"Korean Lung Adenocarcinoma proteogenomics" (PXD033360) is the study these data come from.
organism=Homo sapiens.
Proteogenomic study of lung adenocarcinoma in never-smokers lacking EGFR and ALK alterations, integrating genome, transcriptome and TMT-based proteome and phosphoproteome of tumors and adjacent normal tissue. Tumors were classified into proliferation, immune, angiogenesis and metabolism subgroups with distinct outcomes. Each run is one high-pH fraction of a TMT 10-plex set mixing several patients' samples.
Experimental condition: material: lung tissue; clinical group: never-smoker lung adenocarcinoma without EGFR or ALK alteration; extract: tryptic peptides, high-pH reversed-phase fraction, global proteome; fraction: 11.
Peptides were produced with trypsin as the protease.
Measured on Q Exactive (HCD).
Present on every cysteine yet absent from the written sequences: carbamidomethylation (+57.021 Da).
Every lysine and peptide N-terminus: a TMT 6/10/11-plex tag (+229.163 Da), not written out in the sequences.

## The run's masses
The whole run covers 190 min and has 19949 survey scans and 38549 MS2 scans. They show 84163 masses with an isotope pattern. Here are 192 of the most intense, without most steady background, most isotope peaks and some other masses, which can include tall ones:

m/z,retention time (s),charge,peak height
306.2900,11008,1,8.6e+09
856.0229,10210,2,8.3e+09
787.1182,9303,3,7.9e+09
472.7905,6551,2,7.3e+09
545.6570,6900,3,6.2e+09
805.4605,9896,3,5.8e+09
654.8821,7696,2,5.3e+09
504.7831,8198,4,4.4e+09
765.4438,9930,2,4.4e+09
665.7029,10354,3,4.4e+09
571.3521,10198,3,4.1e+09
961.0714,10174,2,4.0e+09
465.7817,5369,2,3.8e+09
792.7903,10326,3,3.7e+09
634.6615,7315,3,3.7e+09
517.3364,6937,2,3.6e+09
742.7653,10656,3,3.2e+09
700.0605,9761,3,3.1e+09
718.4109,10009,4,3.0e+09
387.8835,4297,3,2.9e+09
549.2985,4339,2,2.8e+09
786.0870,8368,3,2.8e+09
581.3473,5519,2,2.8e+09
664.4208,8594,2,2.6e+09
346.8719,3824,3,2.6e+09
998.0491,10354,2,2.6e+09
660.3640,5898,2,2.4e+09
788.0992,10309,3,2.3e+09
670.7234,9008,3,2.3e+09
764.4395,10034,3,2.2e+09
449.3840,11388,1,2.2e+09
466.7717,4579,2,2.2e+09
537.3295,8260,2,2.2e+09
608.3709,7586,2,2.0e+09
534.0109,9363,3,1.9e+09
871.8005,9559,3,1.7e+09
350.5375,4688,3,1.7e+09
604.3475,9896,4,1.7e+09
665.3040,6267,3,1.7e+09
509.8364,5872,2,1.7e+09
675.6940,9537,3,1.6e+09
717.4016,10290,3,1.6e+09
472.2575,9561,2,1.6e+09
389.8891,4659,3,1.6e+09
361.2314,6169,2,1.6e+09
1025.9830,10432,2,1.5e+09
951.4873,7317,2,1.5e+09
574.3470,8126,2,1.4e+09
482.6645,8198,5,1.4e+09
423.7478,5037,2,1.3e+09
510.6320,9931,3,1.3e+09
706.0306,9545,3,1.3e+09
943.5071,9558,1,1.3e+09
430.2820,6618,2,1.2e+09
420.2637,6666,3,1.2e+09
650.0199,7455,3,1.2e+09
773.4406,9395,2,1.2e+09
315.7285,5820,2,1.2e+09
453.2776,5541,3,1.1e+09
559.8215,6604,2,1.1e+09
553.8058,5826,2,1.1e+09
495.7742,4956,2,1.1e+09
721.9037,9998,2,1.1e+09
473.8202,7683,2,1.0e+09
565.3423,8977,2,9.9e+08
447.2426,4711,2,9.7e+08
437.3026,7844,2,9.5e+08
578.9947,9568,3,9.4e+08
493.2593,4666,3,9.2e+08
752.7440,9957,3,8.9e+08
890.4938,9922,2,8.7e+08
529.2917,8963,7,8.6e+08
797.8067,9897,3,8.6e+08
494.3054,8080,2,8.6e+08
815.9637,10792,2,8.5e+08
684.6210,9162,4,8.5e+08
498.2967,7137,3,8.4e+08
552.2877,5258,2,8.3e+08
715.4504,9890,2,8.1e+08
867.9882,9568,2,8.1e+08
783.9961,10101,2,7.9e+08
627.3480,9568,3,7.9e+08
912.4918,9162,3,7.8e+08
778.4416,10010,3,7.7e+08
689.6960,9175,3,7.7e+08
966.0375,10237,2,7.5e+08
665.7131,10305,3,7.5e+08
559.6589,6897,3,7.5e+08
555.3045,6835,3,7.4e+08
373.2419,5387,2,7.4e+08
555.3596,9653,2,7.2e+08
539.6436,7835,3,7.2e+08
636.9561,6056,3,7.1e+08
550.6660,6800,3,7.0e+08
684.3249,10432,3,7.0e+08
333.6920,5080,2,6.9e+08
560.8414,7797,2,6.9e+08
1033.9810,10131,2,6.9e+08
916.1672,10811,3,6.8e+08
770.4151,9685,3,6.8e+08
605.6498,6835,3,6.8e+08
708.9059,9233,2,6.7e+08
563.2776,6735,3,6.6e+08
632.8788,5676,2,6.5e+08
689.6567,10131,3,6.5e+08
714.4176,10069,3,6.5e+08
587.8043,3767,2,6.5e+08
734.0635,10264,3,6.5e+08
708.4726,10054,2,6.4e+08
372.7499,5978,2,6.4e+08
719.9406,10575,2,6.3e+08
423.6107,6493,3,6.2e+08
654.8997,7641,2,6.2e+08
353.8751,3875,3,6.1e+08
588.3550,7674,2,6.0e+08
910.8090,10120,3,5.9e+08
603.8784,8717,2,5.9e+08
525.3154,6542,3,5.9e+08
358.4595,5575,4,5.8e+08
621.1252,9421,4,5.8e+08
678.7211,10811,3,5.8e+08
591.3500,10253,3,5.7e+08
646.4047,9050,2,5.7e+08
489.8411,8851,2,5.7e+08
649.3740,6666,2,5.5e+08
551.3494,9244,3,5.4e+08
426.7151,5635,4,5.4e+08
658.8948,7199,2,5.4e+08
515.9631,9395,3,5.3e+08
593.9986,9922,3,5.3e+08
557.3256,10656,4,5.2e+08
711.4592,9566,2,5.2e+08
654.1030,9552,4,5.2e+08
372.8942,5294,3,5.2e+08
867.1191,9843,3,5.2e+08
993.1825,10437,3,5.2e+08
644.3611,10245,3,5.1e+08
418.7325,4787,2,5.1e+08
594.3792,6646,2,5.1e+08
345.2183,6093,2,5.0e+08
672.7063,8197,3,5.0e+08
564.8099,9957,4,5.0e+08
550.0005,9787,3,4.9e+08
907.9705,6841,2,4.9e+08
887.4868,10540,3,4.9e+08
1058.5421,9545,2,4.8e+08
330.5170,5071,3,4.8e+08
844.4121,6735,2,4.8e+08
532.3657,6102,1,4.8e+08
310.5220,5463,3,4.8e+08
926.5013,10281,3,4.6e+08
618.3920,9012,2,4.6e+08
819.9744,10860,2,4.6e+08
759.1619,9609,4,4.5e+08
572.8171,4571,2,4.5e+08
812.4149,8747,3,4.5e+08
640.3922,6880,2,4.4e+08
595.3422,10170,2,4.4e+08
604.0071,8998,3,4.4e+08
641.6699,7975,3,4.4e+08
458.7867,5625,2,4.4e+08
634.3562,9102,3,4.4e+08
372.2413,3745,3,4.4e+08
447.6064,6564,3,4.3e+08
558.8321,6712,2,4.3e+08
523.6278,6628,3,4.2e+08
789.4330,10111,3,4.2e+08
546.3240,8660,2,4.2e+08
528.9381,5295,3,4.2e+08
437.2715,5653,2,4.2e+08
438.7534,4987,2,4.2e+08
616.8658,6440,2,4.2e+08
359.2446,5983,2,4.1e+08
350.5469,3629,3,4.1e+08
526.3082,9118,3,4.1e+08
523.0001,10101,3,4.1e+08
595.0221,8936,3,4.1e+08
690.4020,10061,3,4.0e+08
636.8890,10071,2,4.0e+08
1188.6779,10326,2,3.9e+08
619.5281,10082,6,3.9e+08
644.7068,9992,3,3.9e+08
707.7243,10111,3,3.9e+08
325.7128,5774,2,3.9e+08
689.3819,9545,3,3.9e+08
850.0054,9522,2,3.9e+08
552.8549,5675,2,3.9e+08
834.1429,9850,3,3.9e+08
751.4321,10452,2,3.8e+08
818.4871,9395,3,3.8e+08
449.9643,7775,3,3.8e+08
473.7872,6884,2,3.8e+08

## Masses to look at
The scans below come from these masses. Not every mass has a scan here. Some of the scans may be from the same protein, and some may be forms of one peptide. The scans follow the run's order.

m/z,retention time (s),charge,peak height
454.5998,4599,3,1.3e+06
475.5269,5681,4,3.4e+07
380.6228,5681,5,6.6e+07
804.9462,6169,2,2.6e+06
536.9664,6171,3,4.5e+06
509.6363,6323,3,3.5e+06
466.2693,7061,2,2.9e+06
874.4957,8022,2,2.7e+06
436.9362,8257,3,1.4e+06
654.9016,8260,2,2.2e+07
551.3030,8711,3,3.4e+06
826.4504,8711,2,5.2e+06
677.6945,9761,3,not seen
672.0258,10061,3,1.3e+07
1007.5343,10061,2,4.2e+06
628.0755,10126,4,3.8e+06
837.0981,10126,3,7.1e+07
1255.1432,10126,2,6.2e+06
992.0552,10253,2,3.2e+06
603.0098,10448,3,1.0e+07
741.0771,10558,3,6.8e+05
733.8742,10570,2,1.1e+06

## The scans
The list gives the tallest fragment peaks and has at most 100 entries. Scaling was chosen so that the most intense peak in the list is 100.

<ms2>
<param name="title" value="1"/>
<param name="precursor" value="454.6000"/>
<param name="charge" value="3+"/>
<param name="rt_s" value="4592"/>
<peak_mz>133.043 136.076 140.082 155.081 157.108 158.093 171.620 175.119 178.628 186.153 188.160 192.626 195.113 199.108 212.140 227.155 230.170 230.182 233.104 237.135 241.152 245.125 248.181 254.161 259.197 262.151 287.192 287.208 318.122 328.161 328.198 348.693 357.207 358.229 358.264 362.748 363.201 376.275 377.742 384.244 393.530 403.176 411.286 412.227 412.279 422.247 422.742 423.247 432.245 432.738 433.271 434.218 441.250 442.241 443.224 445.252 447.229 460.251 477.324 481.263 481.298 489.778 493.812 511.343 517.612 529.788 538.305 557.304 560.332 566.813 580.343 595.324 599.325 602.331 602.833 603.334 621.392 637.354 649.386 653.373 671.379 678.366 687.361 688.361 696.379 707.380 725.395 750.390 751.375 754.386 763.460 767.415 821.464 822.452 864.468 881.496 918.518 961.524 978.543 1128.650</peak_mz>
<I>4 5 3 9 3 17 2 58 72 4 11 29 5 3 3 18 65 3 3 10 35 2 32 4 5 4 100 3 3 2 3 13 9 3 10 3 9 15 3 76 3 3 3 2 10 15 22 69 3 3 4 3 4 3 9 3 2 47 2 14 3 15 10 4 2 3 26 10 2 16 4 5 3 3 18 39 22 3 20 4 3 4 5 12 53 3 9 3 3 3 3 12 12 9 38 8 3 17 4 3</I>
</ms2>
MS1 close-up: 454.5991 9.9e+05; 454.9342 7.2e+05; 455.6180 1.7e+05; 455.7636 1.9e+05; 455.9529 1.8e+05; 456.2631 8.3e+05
Ions assigned: 175.119 y1, 262.151 y2, 363.201 y3, 460.251 y4, 357.207 y6 2+, 881.496 y8, 441.250 y8 2+, 978.543 y9, 489.778 y9 2+, 538.305 y10 2+, 287.192 b1, 384.244 b2, 481.298 b3, 649.386 b5, 157.108 y1-H2O, 158.093 y1-NH3, 245.125 y2-NH3, 442.241 y4-H2O, 443.224 y4-NH3, 599.325 y5-NH3, 696.379 y6-NH3, 348.693 y6-NH3 2+, 767.415 y7-NH3, 864.468 y8-NH3, 432.245 y8-H2O 2+, 432.738 y8-NH3 2+, 961.524 y9-NH3, 481.263 y9-NH3 2+, 529.788 y10-NH3 2+, 259.197 a1, 621.392 a5, 195.113 internal PP, 199.108 internal PT, 254.161 internal PR, 230.170 intact tag
Sequence: GPPPAPRPTSR [0.99]
Source protein: RNA-binding protein FXR2 (FXR2, P51116)

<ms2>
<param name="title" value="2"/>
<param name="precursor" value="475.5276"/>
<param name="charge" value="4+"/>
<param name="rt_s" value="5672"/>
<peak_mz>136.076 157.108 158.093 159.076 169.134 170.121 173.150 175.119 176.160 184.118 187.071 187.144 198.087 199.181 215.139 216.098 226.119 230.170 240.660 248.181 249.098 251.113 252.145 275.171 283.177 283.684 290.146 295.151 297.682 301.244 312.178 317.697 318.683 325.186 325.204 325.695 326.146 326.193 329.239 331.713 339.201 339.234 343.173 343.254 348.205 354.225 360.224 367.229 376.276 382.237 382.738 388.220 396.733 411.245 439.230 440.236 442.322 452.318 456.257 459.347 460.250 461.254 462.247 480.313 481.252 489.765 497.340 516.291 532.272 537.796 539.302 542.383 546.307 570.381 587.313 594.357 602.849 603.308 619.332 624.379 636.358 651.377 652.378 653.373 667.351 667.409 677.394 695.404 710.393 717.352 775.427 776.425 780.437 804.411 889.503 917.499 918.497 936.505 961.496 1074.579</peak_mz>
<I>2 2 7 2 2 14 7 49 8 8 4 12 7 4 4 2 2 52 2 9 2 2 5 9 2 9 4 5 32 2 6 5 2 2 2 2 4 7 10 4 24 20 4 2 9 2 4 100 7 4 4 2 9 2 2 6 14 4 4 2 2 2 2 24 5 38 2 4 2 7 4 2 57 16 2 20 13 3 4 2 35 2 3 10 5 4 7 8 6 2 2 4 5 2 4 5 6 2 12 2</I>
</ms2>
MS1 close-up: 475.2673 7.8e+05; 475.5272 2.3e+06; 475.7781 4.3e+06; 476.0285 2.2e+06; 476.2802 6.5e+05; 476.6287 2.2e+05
Ions assigned: 175.119 y1, 312.178 y2, 440.236 y3, 539.302 y4, 636.358 y5, 318.683 y5 2+, 396.733 y6 2+, 461.254 y7 2+, 489.765 y8 2+, 546.307 y9 2+, 602.849 y10 2+, 653.373 y11 2+, 710.393 y12 2+, 367.229 b1, 184.118 b1 2+, 480.313 b2, 240.660 b2 2+, 594.357 b3, 297.682 b3 2+, 695.404 b4, 348.205 b4 2+, 157.108 y1-H2O, 158.093 y1-NH3, 295.151 y2-NH3, 619.332 y5-NH3, 775.427 y6-NH3, 388.220 y6-NH3 2+, 961.496 y8-NH3, 481.252 y8-NH3 2+, 1074.579 y9-NH3, 537.796 y9-NH3 2+, 677.394 b4-H2O, 339.201 b4-H2O 2+, 339.234 a1, 452.318 a2, 667.409 a4, 159.076 internal GE-CO, 187.071 internal GE, 187.144 internal TL-CO, 198.087 internal NT-H2O, 215.139 internal TL, 216.098 internal NT, 325.186 internal PVQ, 343.173 internal GER, 456.257 internal LGER, 462.247 internal PVQH, 230.170 intact tag
Sequence: HLNTLLGERPVQHR [0.99]
Source protein: Macrophage-capping protein (CAPG, P40121)

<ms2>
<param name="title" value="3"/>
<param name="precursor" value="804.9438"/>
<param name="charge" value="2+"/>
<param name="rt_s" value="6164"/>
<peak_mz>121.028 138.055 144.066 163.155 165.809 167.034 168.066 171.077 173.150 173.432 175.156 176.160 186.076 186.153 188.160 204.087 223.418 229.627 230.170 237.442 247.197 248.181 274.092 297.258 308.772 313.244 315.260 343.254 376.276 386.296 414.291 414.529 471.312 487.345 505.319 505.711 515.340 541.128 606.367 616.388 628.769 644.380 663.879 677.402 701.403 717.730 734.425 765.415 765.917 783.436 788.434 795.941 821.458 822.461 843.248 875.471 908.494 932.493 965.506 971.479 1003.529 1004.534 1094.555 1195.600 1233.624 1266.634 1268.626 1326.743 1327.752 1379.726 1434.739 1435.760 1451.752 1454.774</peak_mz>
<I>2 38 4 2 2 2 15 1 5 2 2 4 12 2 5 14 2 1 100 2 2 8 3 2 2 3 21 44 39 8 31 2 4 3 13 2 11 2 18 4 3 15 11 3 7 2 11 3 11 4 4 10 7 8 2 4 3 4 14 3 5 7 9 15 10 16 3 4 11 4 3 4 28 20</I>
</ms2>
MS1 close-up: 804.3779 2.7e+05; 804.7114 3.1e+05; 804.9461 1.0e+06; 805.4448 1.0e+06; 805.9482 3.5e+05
Ions assigned: 376.276 y1, 505.319 y2, 606.367 y3, 677.402 y4, 734.425 y5, 821.458 y6, 908.494 y7, 965.506 y8, 1094.555 y9, 1195.600 y10, 1266.634 y11, 343.254 b1, 414.291 b2, 515.340 b3, 644.380 b4, 701.403 b5, 788.434 b6, 875.471 b7, 932.493 b8, 1003.529 b9, 1233.624 b11, 315.260 a1, 386.296 a2, 487.345 a3, 616.388 a4, 795.941 p-H2O 2+, 230.170 intact tag
Sequence: LATEGSSGATEK [0.99]
Source protein: BSD domain-containing protein 1 (BSDC1, Q9NW68)

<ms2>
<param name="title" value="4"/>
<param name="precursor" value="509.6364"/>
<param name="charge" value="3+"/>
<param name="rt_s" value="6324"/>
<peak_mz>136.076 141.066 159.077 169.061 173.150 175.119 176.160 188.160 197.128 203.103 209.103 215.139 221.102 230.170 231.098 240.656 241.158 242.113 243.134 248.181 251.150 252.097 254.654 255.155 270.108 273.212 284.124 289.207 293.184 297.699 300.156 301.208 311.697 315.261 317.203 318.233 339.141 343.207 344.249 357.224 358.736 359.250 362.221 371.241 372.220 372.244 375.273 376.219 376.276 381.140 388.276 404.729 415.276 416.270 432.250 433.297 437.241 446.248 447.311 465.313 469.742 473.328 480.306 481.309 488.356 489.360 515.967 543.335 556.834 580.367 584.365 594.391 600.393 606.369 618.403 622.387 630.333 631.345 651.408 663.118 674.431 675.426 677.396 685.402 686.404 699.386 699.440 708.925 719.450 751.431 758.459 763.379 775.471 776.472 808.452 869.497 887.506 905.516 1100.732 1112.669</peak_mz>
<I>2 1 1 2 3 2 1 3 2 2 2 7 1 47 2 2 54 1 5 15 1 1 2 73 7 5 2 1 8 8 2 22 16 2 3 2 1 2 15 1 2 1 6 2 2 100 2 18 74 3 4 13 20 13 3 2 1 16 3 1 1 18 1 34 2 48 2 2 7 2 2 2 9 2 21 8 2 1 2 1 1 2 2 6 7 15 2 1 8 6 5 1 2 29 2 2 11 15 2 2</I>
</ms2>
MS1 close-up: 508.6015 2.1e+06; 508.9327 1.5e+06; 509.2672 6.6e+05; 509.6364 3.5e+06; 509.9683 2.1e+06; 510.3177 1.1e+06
Ions assigned: 376.276 y1, 489.360 y2, 618.403 y3, 719.450 y4, 776.472 y5, 905.516 y6, 301.208 b1, 372.244 b2, 255.155 b3 2+, 622.387 b4, 311.697 b4 2+, 751.431 b5, 376.219 b5 2+, 808.452 b6, 404.729 b6 2+, 359.250 y1-NH3, 600.393 y3-H2O, 758.459 y5-H2O, 887.506 y6-H2O, 446.248 b7-H2O 2+, 273.212 a1, 344.249 a2, 481.309 a3, 594.391 a4, 141.066 internal GT-H2O, 159.077 internal GT, 203.103 internal TE-CO, 209.103 internal AH, 215.139 internal LE-CO, 231.098 internal TE, 243.134 internal LE, 251.150 internal HL, 300.156 internal LEG, 230.170 intact tag
Sequence: AAHLEGTELK [0.99]
Source protein: Cell migration-inducing and hyaluronan-binding protein (CEMIP, Q8WUJ3)

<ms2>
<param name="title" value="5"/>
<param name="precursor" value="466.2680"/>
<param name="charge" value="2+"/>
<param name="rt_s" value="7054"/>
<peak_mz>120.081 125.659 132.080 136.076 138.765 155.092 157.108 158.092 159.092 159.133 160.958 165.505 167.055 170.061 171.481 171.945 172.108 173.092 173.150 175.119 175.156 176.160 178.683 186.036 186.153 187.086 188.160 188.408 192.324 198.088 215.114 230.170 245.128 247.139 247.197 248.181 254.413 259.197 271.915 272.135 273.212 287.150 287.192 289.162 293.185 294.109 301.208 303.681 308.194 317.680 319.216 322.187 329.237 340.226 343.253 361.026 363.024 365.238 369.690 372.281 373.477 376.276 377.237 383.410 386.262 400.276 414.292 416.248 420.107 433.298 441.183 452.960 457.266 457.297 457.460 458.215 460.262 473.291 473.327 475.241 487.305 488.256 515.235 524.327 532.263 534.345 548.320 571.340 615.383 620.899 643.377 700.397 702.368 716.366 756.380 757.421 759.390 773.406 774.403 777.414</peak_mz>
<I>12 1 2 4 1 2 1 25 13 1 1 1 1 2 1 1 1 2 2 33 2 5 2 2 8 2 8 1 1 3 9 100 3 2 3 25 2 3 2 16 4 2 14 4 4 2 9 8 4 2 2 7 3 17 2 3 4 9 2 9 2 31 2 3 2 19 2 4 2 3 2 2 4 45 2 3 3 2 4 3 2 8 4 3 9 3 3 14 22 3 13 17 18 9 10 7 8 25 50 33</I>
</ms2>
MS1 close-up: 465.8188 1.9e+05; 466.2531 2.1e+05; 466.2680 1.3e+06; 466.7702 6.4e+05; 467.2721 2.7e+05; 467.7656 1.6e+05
Ions assigned: 175.119 y1, 289.162 y3, 475.241 y4, 532.263 y5, 287.192 b1, 400.276 b2, 457.297 b3, 643.377 b4, 700.397 b5, 757.421 b6, 157.108 y1-H2O, 158.092 y1-NH3, 215.114 y2-NH3, 272.135 y3-NH3, 458.215 y4-NH3, 515.235 y5-NH3, 259.197 a1, 372.281 a2, 615.383 a4, 457.266 p-H2O 2+, 159.092 immonium W, 230.170 intact tag
Sequence: GLGWGGR [0.99]
Source protein: Alpha-1,3/1,6-mannosyltransferase ALG2 (ALG2, Q9H553) (or a close relative)

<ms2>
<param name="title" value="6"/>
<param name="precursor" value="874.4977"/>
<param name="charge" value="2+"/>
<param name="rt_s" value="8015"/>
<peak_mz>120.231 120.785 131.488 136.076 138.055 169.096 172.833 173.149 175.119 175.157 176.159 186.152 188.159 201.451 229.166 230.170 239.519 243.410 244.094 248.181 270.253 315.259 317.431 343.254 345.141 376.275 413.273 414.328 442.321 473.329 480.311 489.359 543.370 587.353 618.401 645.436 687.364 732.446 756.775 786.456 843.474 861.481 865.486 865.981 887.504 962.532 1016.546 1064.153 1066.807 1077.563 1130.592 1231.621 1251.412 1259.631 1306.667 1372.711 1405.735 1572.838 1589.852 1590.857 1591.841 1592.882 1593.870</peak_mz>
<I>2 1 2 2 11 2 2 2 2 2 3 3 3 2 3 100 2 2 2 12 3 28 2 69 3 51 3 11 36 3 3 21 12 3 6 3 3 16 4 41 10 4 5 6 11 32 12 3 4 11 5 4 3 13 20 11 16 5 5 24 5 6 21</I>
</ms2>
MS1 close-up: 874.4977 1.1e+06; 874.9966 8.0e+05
Ions assigned: 376.275 y1, 489.359 y2, 618.401 y3, 732.446 y4, 861.481 y5, 962.532 y6, 1077.563 y7, 1306.667 y9, 1405.735 y10, 343.254 b1, 442.321 b2, 543.370 b3, 786.456 b5, 887.504 b6, 1016.546 b7, 1130.592 b8, 1259.631 b9, 1372.711 b10, 843.474 y5-H2O, 315.259 a1, 414.328 a2, 865.486 p-H2O 2+, 865.981 p-NH3 2+, 244.094 internal QD, 345.141 internal TQD, 230.170 intact tag
Sequence: LVTQDTENELK [0.99]
Source protein: Signal transducer and activator of transcription 5A (STAT5A, P42229) (or a close relative)

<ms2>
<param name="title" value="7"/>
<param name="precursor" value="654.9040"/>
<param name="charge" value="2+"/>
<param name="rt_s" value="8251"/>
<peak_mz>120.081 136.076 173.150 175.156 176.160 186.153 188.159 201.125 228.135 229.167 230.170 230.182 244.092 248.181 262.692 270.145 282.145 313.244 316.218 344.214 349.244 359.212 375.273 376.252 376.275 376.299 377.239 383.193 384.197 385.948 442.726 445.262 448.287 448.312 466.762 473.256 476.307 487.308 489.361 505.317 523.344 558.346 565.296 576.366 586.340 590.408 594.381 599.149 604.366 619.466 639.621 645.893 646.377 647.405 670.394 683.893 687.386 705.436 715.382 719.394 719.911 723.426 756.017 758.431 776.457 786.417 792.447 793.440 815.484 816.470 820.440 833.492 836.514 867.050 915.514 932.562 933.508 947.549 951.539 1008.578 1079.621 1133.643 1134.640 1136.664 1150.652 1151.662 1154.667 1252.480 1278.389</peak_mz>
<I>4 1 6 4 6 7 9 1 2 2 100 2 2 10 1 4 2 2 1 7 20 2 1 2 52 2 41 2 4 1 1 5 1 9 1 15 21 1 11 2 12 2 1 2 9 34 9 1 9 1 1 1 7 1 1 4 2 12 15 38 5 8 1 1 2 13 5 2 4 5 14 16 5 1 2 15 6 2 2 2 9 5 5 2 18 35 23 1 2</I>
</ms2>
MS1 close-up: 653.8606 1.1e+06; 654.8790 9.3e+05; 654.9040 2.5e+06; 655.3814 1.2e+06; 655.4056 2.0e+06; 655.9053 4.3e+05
Ions assigned: 376.275 y1, 489.361 y2, 590.408 y3, 705.436 y4, 833.492 y5, 932.562 y6, 377.239 b1, 476.307 b2, 604.366 b3, 719.394 b4, 820.440 b5, 344.214 y4-H2O 2+, 815.484 y5-H2O, 816.470 y5-NH3, 915.514 b6-H2O, 349.244 a1, 448.312 a2, 576.366 a3, 792.447 a5, 645.893 p-H2O 2+, 228.135 internal VQ, 244.092 internal QD, 120.081 immonium F, 230.170 intact tag
Sequence: FVQDTLK [0.90]
Source protein: Trafficking protein particle complex subunit 3 (TRAPPC3, O43617)

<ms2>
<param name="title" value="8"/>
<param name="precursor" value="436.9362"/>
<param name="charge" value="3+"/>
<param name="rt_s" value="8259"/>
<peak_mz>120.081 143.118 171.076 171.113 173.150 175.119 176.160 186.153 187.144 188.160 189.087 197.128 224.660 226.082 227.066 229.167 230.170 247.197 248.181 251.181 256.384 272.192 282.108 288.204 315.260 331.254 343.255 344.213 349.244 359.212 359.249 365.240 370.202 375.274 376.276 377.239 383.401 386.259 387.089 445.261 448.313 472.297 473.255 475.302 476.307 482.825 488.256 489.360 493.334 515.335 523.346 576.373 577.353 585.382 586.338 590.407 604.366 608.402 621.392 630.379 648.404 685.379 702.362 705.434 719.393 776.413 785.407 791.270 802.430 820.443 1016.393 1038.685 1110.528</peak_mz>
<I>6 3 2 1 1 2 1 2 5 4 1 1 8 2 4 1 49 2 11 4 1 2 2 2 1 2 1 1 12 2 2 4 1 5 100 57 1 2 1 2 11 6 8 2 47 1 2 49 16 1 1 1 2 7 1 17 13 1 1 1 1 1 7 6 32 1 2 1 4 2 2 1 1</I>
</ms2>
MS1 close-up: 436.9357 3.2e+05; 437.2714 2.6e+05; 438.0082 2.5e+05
Same neutral mass as scan 7, in a different charge state and at about the same time. The peaks in common include scan 7's b2, b3, b4, b5, y1, y2, y3 and y4.
Ions assigned: 376.276 y1, 489.360 y2, 590.407 y3, 705.434 y4, 377.239 b1, 476.307 b2, 604.366 b3, 719.393 b4, 820.443 b5, 359.249 y1-NH3, 344.213 y4-H2O 2+, 702.362 b4-NH3, 802.430 b5-H2O, 349.244 a1, 448.313 a2, 576.373 a3, 120.081 immonium F, 230.170 intact tag
Sequence: FVQDTLK [0.99]
Source protein: Trafficking protein particle complex subunit 3 (TRAPPC3, O43617)

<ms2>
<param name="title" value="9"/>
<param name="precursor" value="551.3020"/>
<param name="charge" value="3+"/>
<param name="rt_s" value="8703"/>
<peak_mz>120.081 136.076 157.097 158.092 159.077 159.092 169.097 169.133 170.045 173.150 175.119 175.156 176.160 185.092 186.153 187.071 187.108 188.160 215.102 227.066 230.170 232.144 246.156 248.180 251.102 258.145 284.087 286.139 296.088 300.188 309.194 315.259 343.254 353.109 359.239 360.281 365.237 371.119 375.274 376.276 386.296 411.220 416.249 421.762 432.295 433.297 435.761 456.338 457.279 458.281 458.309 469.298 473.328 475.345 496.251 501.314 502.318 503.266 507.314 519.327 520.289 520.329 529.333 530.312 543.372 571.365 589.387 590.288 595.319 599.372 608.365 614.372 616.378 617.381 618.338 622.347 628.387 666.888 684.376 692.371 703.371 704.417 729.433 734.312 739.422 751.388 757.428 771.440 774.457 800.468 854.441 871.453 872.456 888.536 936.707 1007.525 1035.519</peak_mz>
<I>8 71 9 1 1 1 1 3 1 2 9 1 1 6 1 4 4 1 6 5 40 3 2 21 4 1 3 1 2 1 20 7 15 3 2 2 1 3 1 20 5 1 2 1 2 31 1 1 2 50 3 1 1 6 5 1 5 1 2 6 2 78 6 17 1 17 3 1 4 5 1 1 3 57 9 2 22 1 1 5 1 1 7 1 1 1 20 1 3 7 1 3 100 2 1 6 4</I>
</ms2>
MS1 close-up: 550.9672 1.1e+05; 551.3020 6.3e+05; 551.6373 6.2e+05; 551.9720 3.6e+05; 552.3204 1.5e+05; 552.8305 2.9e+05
Ions assigned: 376.276 y1, 433.297 y2, 520.329 y3, 617.381 y4, 309.194 y4 2+, 343.254 b1, 458.281 b2, 571.365 b3, 628.387 b4, 757.428 b5, 872.456 b6, 1035.519 b7, 502.318 y3-H2O, 599.372 y4-H2O, 300.188 y4-H2O 2+, 739.422 b5-H2O, 854.441 b6-H2O, 315.259 a1, 543.372 a3, 729.433 a5, 1007.525 a7, 157.097 internal PS-CO, 159.077 internal GE-CO, 185.092 internal PS, 187.071 internal GE, 286.139 internal DLG, 136.076 immonium Y, 230.170 intact tag
Sequence: LDLGEDYPSGK [0.99]
Source protein: ATP-dependent RNA helicase DHX15 (DHX15, O43143)

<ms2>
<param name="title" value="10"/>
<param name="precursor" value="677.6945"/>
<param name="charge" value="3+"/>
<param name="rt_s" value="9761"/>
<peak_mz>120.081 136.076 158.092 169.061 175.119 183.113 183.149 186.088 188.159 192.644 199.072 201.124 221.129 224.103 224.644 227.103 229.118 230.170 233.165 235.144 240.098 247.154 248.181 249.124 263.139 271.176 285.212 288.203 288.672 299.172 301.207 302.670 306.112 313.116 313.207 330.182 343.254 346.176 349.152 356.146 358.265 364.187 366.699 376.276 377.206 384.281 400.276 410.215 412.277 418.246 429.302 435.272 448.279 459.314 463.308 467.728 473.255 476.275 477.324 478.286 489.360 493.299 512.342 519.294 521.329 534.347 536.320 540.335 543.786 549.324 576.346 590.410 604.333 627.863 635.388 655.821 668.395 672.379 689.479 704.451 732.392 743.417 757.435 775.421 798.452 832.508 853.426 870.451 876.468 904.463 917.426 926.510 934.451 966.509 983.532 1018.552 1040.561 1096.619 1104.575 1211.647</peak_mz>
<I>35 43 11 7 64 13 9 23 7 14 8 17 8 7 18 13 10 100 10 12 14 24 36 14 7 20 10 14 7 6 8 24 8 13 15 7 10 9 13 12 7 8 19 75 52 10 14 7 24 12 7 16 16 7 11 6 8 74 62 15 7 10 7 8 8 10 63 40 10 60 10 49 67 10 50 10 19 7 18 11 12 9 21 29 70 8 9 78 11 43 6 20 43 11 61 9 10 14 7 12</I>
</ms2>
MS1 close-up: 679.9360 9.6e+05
Ions assigned: 175.119 y1, 288.203 y2, 435.272 y3, 536.320 y4, 635.388 y5, 798.452 y6, 926.510 y7, 983.532 y8, 1096.619 y9, 1211.647 y10, 377.206 b1, 476.275 b2, 604.333 b3, 732.392 b4, 934.451 b6, 158.092 y1-NH3, 271.176 y2-NH3, 418.246 y3-NH3, 519.294 y4-NH3, 966.509 y8-NH3, 412.277 b2-CH4SO, 540.335 b3-CH4SO, 668.395 b4-CH4SO, 870.451 b6-CH4SO, 917.426 b6-NH3, 1040.561 b8-CH4SO, 448.279 a2, 299.172 internal LGQ, 346.176 internal YVT-H2O, 349.152 internal GQY, 364.187 internal YVT, 120.081 immonium F, 136.076 immonium Y, 230.170 intact tag
Sequence: M(+15.99)VQQSDLGQYVTFLR via the M+1 peak [0.99]
Source protein: Alpha-1,3/1,6-mannosyltransferase ALG2 (ALG2, Q9H553)

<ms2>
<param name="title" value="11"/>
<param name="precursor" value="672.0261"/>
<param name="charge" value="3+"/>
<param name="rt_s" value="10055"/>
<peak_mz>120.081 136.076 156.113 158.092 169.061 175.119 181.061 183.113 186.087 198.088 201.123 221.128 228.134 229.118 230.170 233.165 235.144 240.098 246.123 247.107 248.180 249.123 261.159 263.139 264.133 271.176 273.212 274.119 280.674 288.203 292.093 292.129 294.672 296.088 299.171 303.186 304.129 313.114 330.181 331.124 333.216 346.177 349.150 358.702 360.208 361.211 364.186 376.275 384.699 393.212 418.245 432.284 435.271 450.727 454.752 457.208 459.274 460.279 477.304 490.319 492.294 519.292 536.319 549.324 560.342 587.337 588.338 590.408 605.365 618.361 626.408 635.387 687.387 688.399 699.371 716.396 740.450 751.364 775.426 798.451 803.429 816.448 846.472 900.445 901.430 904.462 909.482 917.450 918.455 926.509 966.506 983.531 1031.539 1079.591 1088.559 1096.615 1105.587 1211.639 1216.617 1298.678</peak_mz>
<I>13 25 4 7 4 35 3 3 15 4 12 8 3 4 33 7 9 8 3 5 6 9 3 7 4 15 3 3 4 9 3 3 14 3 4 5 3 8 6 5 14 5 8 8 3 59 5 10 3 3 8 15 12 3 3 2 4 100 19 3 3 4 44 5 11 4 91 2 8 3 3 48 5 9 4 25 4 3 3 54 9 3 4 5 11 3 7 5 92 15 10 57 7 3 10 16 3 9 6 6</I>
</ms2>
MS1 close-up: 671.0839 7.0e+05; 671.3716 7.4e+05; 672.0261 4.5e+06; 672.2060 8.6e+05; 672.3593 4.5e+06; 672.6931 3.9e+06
Ions assigned: 175.119 y1, 288.203 y2, 435.271 y3, 536.319 y4, 635.387 y5, 798.451 y6, 926.509 y7, 983.531 y8, 1096.615 y9, 1211.639 y10, 1298.678 y11, 361.211 b1, 460.279 b2, 588.338 b3, 716.396 b4, 803.429 b5, 918.455 b6, 1031.539 b7, 1088.559 b8, 1216.617 b9, 158.092 y1-NH3, 271.176 y2-NH3, 418.245 y3-NH3, 519.292 y4-NH3, 618.361 y5-NH3, 909.482 y7-NH3, 454.752 y7-H2O 2+, 966.506 y8-NH3, 1079.591 y9-NH3, 699.371 b4-NH3, 900.445 b6-H2O, 901.430 b6-NH3, 333.216 a1, 432.284 a2, 560.342 a3, 688.399 a4, 183.113 internal VT-H2O, 186.087 internal GQ, 201.123 internal VT, 221.128 internal TF-CO, 228.134 internal VQ, 229.118 internal DL, 233.165 internal FL-CO, 235.144 internal YV-CO, 249.123 internal TF, 261.159 internal FL, 263.139 internal YV, 264.133 internal QY-CO, 292.129 internal QY, 299.171 internal LGQ, 313.114 internal QSD-H2O, 331.124 internal QSD, 346.177 internal YVT-H2O, 349.150 internal GQY, 364.186 internal YVT, 120.081 immonium F, 136.076 immonium Y, 230.170 intact tag
Sequence: MVQQSDLGQYVTFLR [0.99]
Source protein: Alpha-1,3/1,6-mannosyltransferase ALG2 (ALG2, Q9H553)

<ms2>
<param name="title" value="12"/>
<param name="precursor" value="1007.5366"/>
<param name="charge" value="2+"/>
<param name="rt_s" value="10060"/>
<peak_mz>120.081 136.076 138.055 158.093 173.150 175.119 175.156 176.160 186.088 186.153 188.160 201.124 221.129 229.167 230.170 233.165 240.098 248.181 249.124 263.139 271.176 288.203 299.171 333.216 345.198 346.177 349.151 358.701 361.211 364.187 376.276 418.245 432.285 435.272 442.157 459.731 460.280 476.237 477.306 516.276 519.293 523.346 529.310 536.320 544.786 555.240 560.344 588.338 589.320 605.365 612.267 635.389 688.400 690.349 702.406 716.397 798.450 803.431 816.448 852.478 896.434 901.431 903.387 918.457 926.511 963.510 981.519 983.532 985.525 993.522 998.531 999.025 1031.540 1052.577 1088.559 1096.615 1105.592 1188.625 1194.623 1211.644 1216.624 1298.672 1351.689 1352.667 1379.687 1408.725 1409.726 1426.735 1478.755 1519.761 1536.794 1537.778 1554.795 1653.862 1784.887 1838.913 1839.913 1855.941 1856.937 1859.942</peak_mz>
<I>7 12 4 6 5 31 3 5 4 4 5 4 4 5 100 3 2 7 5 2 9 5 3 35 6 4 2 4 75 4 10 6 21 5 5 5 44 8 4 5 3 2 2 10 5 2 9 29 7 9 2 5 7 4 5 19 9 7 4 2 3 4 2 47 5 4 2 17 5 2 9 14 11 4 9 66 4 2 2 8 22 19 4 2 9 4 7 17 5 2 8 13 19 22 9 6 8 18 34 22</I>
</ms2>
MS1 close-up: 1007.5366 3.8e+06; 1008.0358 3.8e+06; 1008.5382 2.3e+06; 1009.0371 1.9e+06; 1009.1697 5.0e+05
Same neutral mass as scan 11, in a different charge state and at about the same time. Recurring here: that scan's y4, y5, y6, y7, y8, y9, y10 and y11.
Ions assigned: 175.119 y1, 288.203 y2, 435.272 y3, 536.320 y4, 635.389 y5, 798.450 y6, 926.511 y7, 983.532 y8, 1096.615 y9, 1211.644 y10, 1298.672 y11, 1426.735 y12, 1554.795 y13, 1653.862 y14, 361.211 b1, 460.280 b2, 588.338 b3, 716.397 b4, 803.431 b5, 918.457 b6, 1031.540 b7, 1088.559 b8, 1216.624 b9, 1379.687 b10, 1478.755 b11, 158.093 y1-NH3, 271.176 y2-NH3, 418.245 y3-NH3, 519.293 y4-NH3, 1194.623 y10-NH3, 1408.725 y12-H2O, 1536.794 y13-H2O, 1537.778 y13-NH3, 901.431 b6-NH3, 333.216 a1, 432.285 a2, 560.344 a3, 688.400 a4, 1188.625 a9, 1351.689 a10, 998.531 p-H2O 2+, 999.025 p-NH3 2+, 186.088 internal GQ, 201.124 internal VT, 221.129 internal TF-CO, 249.124 internal TF, 263.139 internal YV, 299.171 internal LGQ, 346.177 internal YVT-H2O, 349.151 internal GQY, 364.187 internal YVT, 120.081 immonium F, 136.076 immonium Y, 230.170 intact tag, 1409.726 y12-H2O 13C
Sequence: MVQQSDLGQYVTFLR [0.99]
Source protein: Alpha-1,3/1,6-mannosyltransferase ALG2 (ALG2, Q9H553)

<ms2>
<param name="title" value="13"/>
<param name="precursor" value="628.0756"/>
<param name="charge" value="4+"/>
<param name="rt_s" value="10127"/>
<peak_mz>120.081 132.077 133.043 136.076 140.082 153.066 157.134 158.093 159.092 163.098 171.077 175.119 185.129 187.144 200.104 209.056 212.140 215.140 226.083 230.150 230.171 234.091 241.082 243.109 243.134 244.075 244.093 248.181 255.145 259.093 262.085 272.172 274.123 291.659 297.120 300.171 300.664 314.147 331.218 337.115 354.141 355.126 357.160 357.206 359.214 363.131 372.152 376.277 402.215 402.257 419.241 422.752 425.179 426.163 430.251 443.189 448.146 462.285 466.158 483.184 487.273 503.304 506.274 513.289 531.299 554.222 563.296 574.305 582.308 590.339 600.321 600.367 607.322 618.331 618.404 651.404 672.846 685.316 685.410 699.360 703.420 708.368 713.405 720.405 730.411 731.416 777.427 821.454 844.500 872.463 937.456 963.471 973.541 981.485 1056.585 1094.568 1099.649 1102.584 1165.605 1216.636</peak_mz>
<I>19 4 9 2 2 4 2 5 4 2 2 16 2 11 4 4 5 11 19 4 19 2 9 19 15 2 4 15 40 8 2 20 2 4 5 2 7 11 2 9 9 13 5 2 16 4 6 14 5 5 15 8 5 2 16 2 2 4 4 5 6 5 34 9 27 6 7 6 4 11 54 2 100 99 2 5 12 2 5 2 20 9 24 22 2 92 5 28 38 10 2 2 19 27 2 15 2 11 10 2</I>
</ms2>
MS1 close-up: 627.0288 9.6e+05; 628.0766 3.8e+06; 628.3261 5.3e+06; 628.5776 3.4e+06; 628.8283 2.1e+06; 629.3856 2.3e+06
Ions assigned: 175.119 y1, 272.172 y2, 419.241 y3, 506.274 y4, 607.322 y5, 720.405 y6, 821.454 y7, 981.485 y8, 1094.568 y9, 1165.605 y10, 359.214 b1, 430.251 b2, 531.299 b3, 618.331 b4, 731.416 b5, 844.500 b6, 973.541 b7, 1102.584 b8, 1216.636 b9, 158.093 y1-NH3, 255.145 y2-NH3, 402.215 y3-NH3, 963.471 y8-H2O, 574.305 y10-H2O 2+, 513.289 b3-H2O, 600.321 b4-H2O, 713.405 b5-H2O, 331.218 a1, 402.257 a2, 503.304 a3, 590.339 a4, 703.420 a5, 157.134 internal AL-CO, 185.129 internal AL, 187.144 internal TI-CO, 200.104 internal QA, 215.140 internal TI, 226.083 internal EN-H2O, 234.091 internal CT-CO, 241.082 internal EE-H2O, 243.109 internal NQ, 243.134 internal LE, 244.075 internal CT-H2O, 244.093 internal EN, 259.093 internal EE, 262.085 internal CT, 274.123 internal LC, 314.147 internal NQA, 354.141 internal ENQ-H2O, 372.152 internal ENQ, 443.189 internal ENQA, 120.081 immonium F, 133.043 immonium C(cam), 230.171 intact tag
Sequence: EATSILEENQALCTITSFPR [0.99]
Source protein: Glutamate--cysteine ligase catalytic subunit (GCLC, P48506)

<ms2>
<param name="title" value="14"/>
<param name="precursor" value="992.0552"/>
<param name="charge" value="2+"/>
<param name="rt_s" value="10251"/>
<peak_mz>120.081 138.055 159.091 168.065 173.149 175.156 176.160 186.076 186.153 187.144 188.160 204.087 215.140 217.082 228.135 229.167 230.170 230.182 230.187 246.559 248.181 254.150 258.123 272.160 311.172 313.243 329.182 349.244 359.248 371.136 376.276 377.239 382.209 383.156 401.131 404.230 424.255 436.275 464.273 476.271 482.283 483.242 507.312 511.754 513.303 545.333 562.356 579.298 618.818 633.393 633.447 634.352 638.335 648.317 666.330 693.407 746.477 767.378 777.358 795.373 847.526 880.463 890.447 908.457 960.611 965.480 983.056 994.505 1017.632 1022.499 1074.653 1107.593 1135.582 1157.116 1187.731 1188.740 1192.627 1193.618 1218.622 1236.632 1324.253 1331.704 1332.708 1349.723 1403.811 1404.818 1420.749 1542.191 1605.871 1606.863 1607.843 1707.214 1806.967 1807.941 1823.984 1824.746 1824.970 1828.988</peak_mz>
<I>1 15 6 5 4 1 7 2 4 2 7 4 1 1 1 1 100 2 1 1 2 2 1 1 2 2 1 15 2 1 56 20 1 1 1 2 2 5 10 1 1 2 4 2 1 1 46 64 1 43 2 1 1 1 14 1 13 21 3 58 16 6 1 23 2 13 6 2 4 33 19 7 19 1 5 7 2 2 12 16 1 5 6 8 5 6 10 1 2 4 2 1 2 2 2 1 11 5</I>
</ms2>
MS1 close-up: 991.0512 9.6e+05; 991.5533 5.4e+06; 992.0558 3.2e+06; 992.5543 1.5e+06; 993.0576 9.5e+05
Ions assigned: 376.276 y1, 562.356 y2, 633.393 y3, 746.477 y4, 847.526 y5, 960.611 y6, 1017.632 y7, 1074.653 y8, 1187.731 y9, 1403.811 y11, 1605.871 y13, 377.239 b1, 464.273 b2, 579.298 b3, 666.330 b4, 795.373 b5, 908.457 b6, 965.480 b7, 1022.499 b8, 1135.582 b9, 1236.632 b10, 1349.723 b11, 1420.749 b12, 359.248 y1-NH3, 545.333 y2-NH3, 693.407 y11-H2O 2+, 648.317 b4-H2O, 777.358 b5-H2O, 890.447 b6-H2O, 1218.622 b10-H2O, 1331.704 b11-H2O, 349.244 a1, 436.275 a2, 638.335 a4, 767.378 a5, 880.463 a6, 994.505 a8, 1107.593 a9, 187.144 internal IT-CO, 215.140 internal IT, 217.082 internal SE, 228.135 internal IGG, 254.150 internal GIT-H2O, 258.123 internal AW, 272.160 internal GIT, 329.182 internal GGIT, 120.081 immonium F, 159.091 immonium W, 230.170 intact tag, 1188.740 y9 13C, 1332.708 b11-H2O 13C, 1404.818 y11 13C, 1606.863 y13 13C
Sequence: FSDSEIGGITIAWK via the M+1 peak [0.99]
Source protein: Signal transducer and activator of transcription 5A (STAT5A, P42229) (or a close relative)

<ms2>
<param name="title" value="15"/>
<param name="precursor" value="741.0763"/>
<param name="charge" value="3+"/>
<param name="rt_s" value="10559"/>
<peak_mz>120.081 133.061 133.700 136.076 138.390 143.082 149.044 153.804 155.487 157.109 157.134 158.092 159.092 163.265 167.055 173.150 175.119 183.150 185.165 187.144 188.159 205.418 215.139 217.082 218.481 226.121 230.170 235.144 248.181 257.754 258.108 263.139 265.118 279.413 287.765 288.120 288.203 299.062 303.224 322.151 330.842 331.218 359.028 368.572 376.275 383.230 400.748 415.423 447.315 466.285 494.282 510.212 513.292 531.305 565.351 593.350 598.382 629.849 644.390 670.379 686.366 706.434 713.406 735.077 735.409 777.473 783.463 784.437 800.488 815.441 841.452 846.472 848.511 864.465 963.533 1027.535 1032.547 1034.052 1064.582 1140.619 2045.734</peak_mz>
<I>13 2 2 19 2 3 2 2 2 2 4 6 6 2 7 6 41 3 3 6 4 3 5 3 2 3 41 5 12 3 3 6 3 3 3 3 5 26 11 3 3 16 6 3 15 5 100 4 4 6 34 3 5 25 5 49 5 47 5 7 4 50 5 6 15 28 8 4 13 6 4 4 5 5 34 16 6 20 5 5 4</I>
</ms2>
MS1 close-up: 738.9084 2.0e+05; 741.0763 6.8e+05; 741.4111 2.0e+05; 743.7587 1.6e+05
Ions assigned: 175.119 y1, 288.203 y2, 531.305 y4, 800.488 y6, 400.748 y6 2+, 629.849 y10 2+, 331.218 b1, 494.282 b2, 593.350 b3, 706.434 b4, 777.473 b5, 848.511 b6, 963.533 b7, 1064.582 b8, 157.109 y1-H2O, 158.092 y1-NH3, 513.292 y4-H2O, 670.379 y5-NH3, 783.463 y6-NH3, 1027.535 y8-NH3, 1140.619 y9-NH3, 303.224 a1, 466.285 a2, 565.351 a3, 735.077 p-H2O 3+, 735.409 p-NH3 3+, 143.082 internal AA, 187.144 internal TL-CO, 215.139 internal TL, 217.082 internal DT, 235.144 internal YV-CO, 258.108 internal AAD, 263.139 internal YV, 288.120 internal ADT, 136.076 immonium Y, 159.092 immonium W, 230.170 intact tag
Sequence: TYVLAADTLEDLRGWLR [0.99]
Source protein: Pleckstrin homology domain-containing family A member 4 (PLEKHA4, Q9H4M7)

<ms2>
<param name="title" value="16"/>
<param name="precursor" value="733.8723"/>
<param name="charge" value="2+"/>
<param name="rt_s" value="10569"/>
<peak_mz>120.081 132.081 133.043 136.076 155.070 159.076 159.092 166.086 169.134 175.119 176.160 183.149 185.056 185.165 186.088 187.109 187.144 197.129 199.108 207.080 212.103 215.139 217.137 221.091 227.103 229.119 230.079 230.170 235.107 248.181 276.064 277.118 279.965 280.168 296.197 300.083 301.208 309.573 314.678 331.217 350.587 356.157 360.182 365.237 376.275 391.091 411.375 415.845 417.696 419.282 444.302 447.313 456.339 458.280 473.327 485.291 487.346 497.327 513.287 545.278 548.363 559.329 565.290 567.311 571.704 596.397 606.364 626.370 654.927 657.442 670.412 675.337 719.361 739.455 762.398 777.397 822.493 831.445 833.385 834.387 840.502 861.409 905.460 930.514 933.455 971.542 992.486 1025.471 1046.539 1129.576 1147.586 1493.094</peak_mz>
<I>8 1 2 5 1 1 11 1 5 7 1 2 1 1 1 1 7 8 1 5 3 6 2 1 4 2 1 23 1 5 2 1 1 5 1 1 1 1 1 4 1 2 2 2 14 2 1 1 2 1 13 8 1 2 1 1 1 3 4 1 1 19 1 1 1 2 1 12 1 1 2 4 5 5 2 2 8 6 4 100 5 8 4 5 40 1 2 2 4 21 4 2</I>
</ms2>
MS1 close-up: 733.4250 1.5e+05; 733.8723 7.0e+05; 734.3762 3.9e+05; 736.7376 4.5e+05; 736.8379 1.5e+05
Ions assigned: 207.080 y2, 331.217 b1, 444.302 b2, 559.329 b3, 719.361 b4, 834.387 b5, 933.455 b6, 1046.539 b7, 1147.586 b8, 1129.576 b8-H2O, 905.460 a6, 187.144 internal IT-CO, 197.129 internal IT-H2O, 215.139 internal IT, 229.119 internal ID, 276.064 internal DC, 391.091 internal DCD, 133.043 immonium C(cam), 230.170 intact tag
Sequence: TIDCDVITLMG [0.99]
Source protein: BSD domain-containing protein 1 (BSDC1, Q9NW68)

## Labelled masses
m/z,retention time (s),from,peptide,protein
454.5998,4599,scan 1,GPPPAPRPTSR,FXR2
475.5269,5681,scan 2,HLNTLLGERPVQHR,CAPG
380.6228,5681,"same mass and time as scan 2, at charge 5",HLNTLLGERPVQHR,CAPG
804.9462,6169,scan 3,LATEGSSGATEK,BSDC1
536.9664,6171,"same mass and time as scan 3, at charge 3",LATEGSSGATEK,BSDC1
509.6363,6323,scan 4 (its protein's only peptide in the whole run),AAHLEGTELK,CEMIP (rests on one peptide)
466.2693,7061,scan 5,GLGWGGR,ALG2 (or a close relative)
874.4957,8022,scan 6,LVTQDTENELK,STAT5A (or a close relative)
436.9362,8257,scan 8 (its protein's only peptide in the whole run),FVQDTLK,TRAPPC3 (rests on one peptide)
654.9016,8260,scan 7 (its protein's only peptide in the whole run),FVQDTLK,TRAPPC3 (rests on one peptide)
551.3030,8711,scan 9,LDLGEDYPSGK,DHX15
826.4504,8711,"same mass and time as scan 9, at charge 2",LDLGEDYPSGK,DHX15
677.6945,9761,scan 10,M(+15.99)VQQSDLGQYVTFLR via the M+1 peak,ALG2
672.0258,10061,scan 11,MVQQSDLGQYVTFLR,ALG2
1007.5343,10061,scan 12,MVQQSDLGQYVTFLR,ALG2
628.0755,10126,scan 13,EATSILEENQALCTITSFPR,GCLC
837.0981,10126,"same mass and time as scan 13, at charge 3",EATSILEENQALCTITSFPR,GCLC
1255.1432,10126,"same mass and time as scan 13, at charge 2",EATSILEENQALCTITSFPR,GCLC
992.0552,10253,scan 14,FSDSEIGGITIAWK via the M+1 peak,STAT5A (or a close relative)
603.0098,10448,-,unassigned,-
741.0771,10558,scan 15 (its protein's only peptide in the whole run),TYVLAADTLEDLRGWLR,PLEKHA4 (rests on one peptide)
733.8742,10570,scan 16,TIDCDVITLMG,BSDC1

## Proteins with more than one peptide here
- Scans 3 and 16: 2 peptides of BSD domain-containing protein 1 (BSDC1, Q9NW68). These scans cover residues 62-73 and 96-106 of its 430 residues.
- Scans 5, 10, 11 and 12: 2 peptides of Alpha-1,3/1,6-mannosyltransferase ALG2 (ALG2, Q9H553). These scans cover residues 78-84 and 287-301 of its 416 residues. 1 of the peptides could also come from a close relative.
- Scans 6 and 14: 2 peptides of Signal transducer and activator of transcription 5A (STAT5A, P42229). These scans cover residues 153-163 and 619-632 of its 794 residues. Each could also come from a close relative.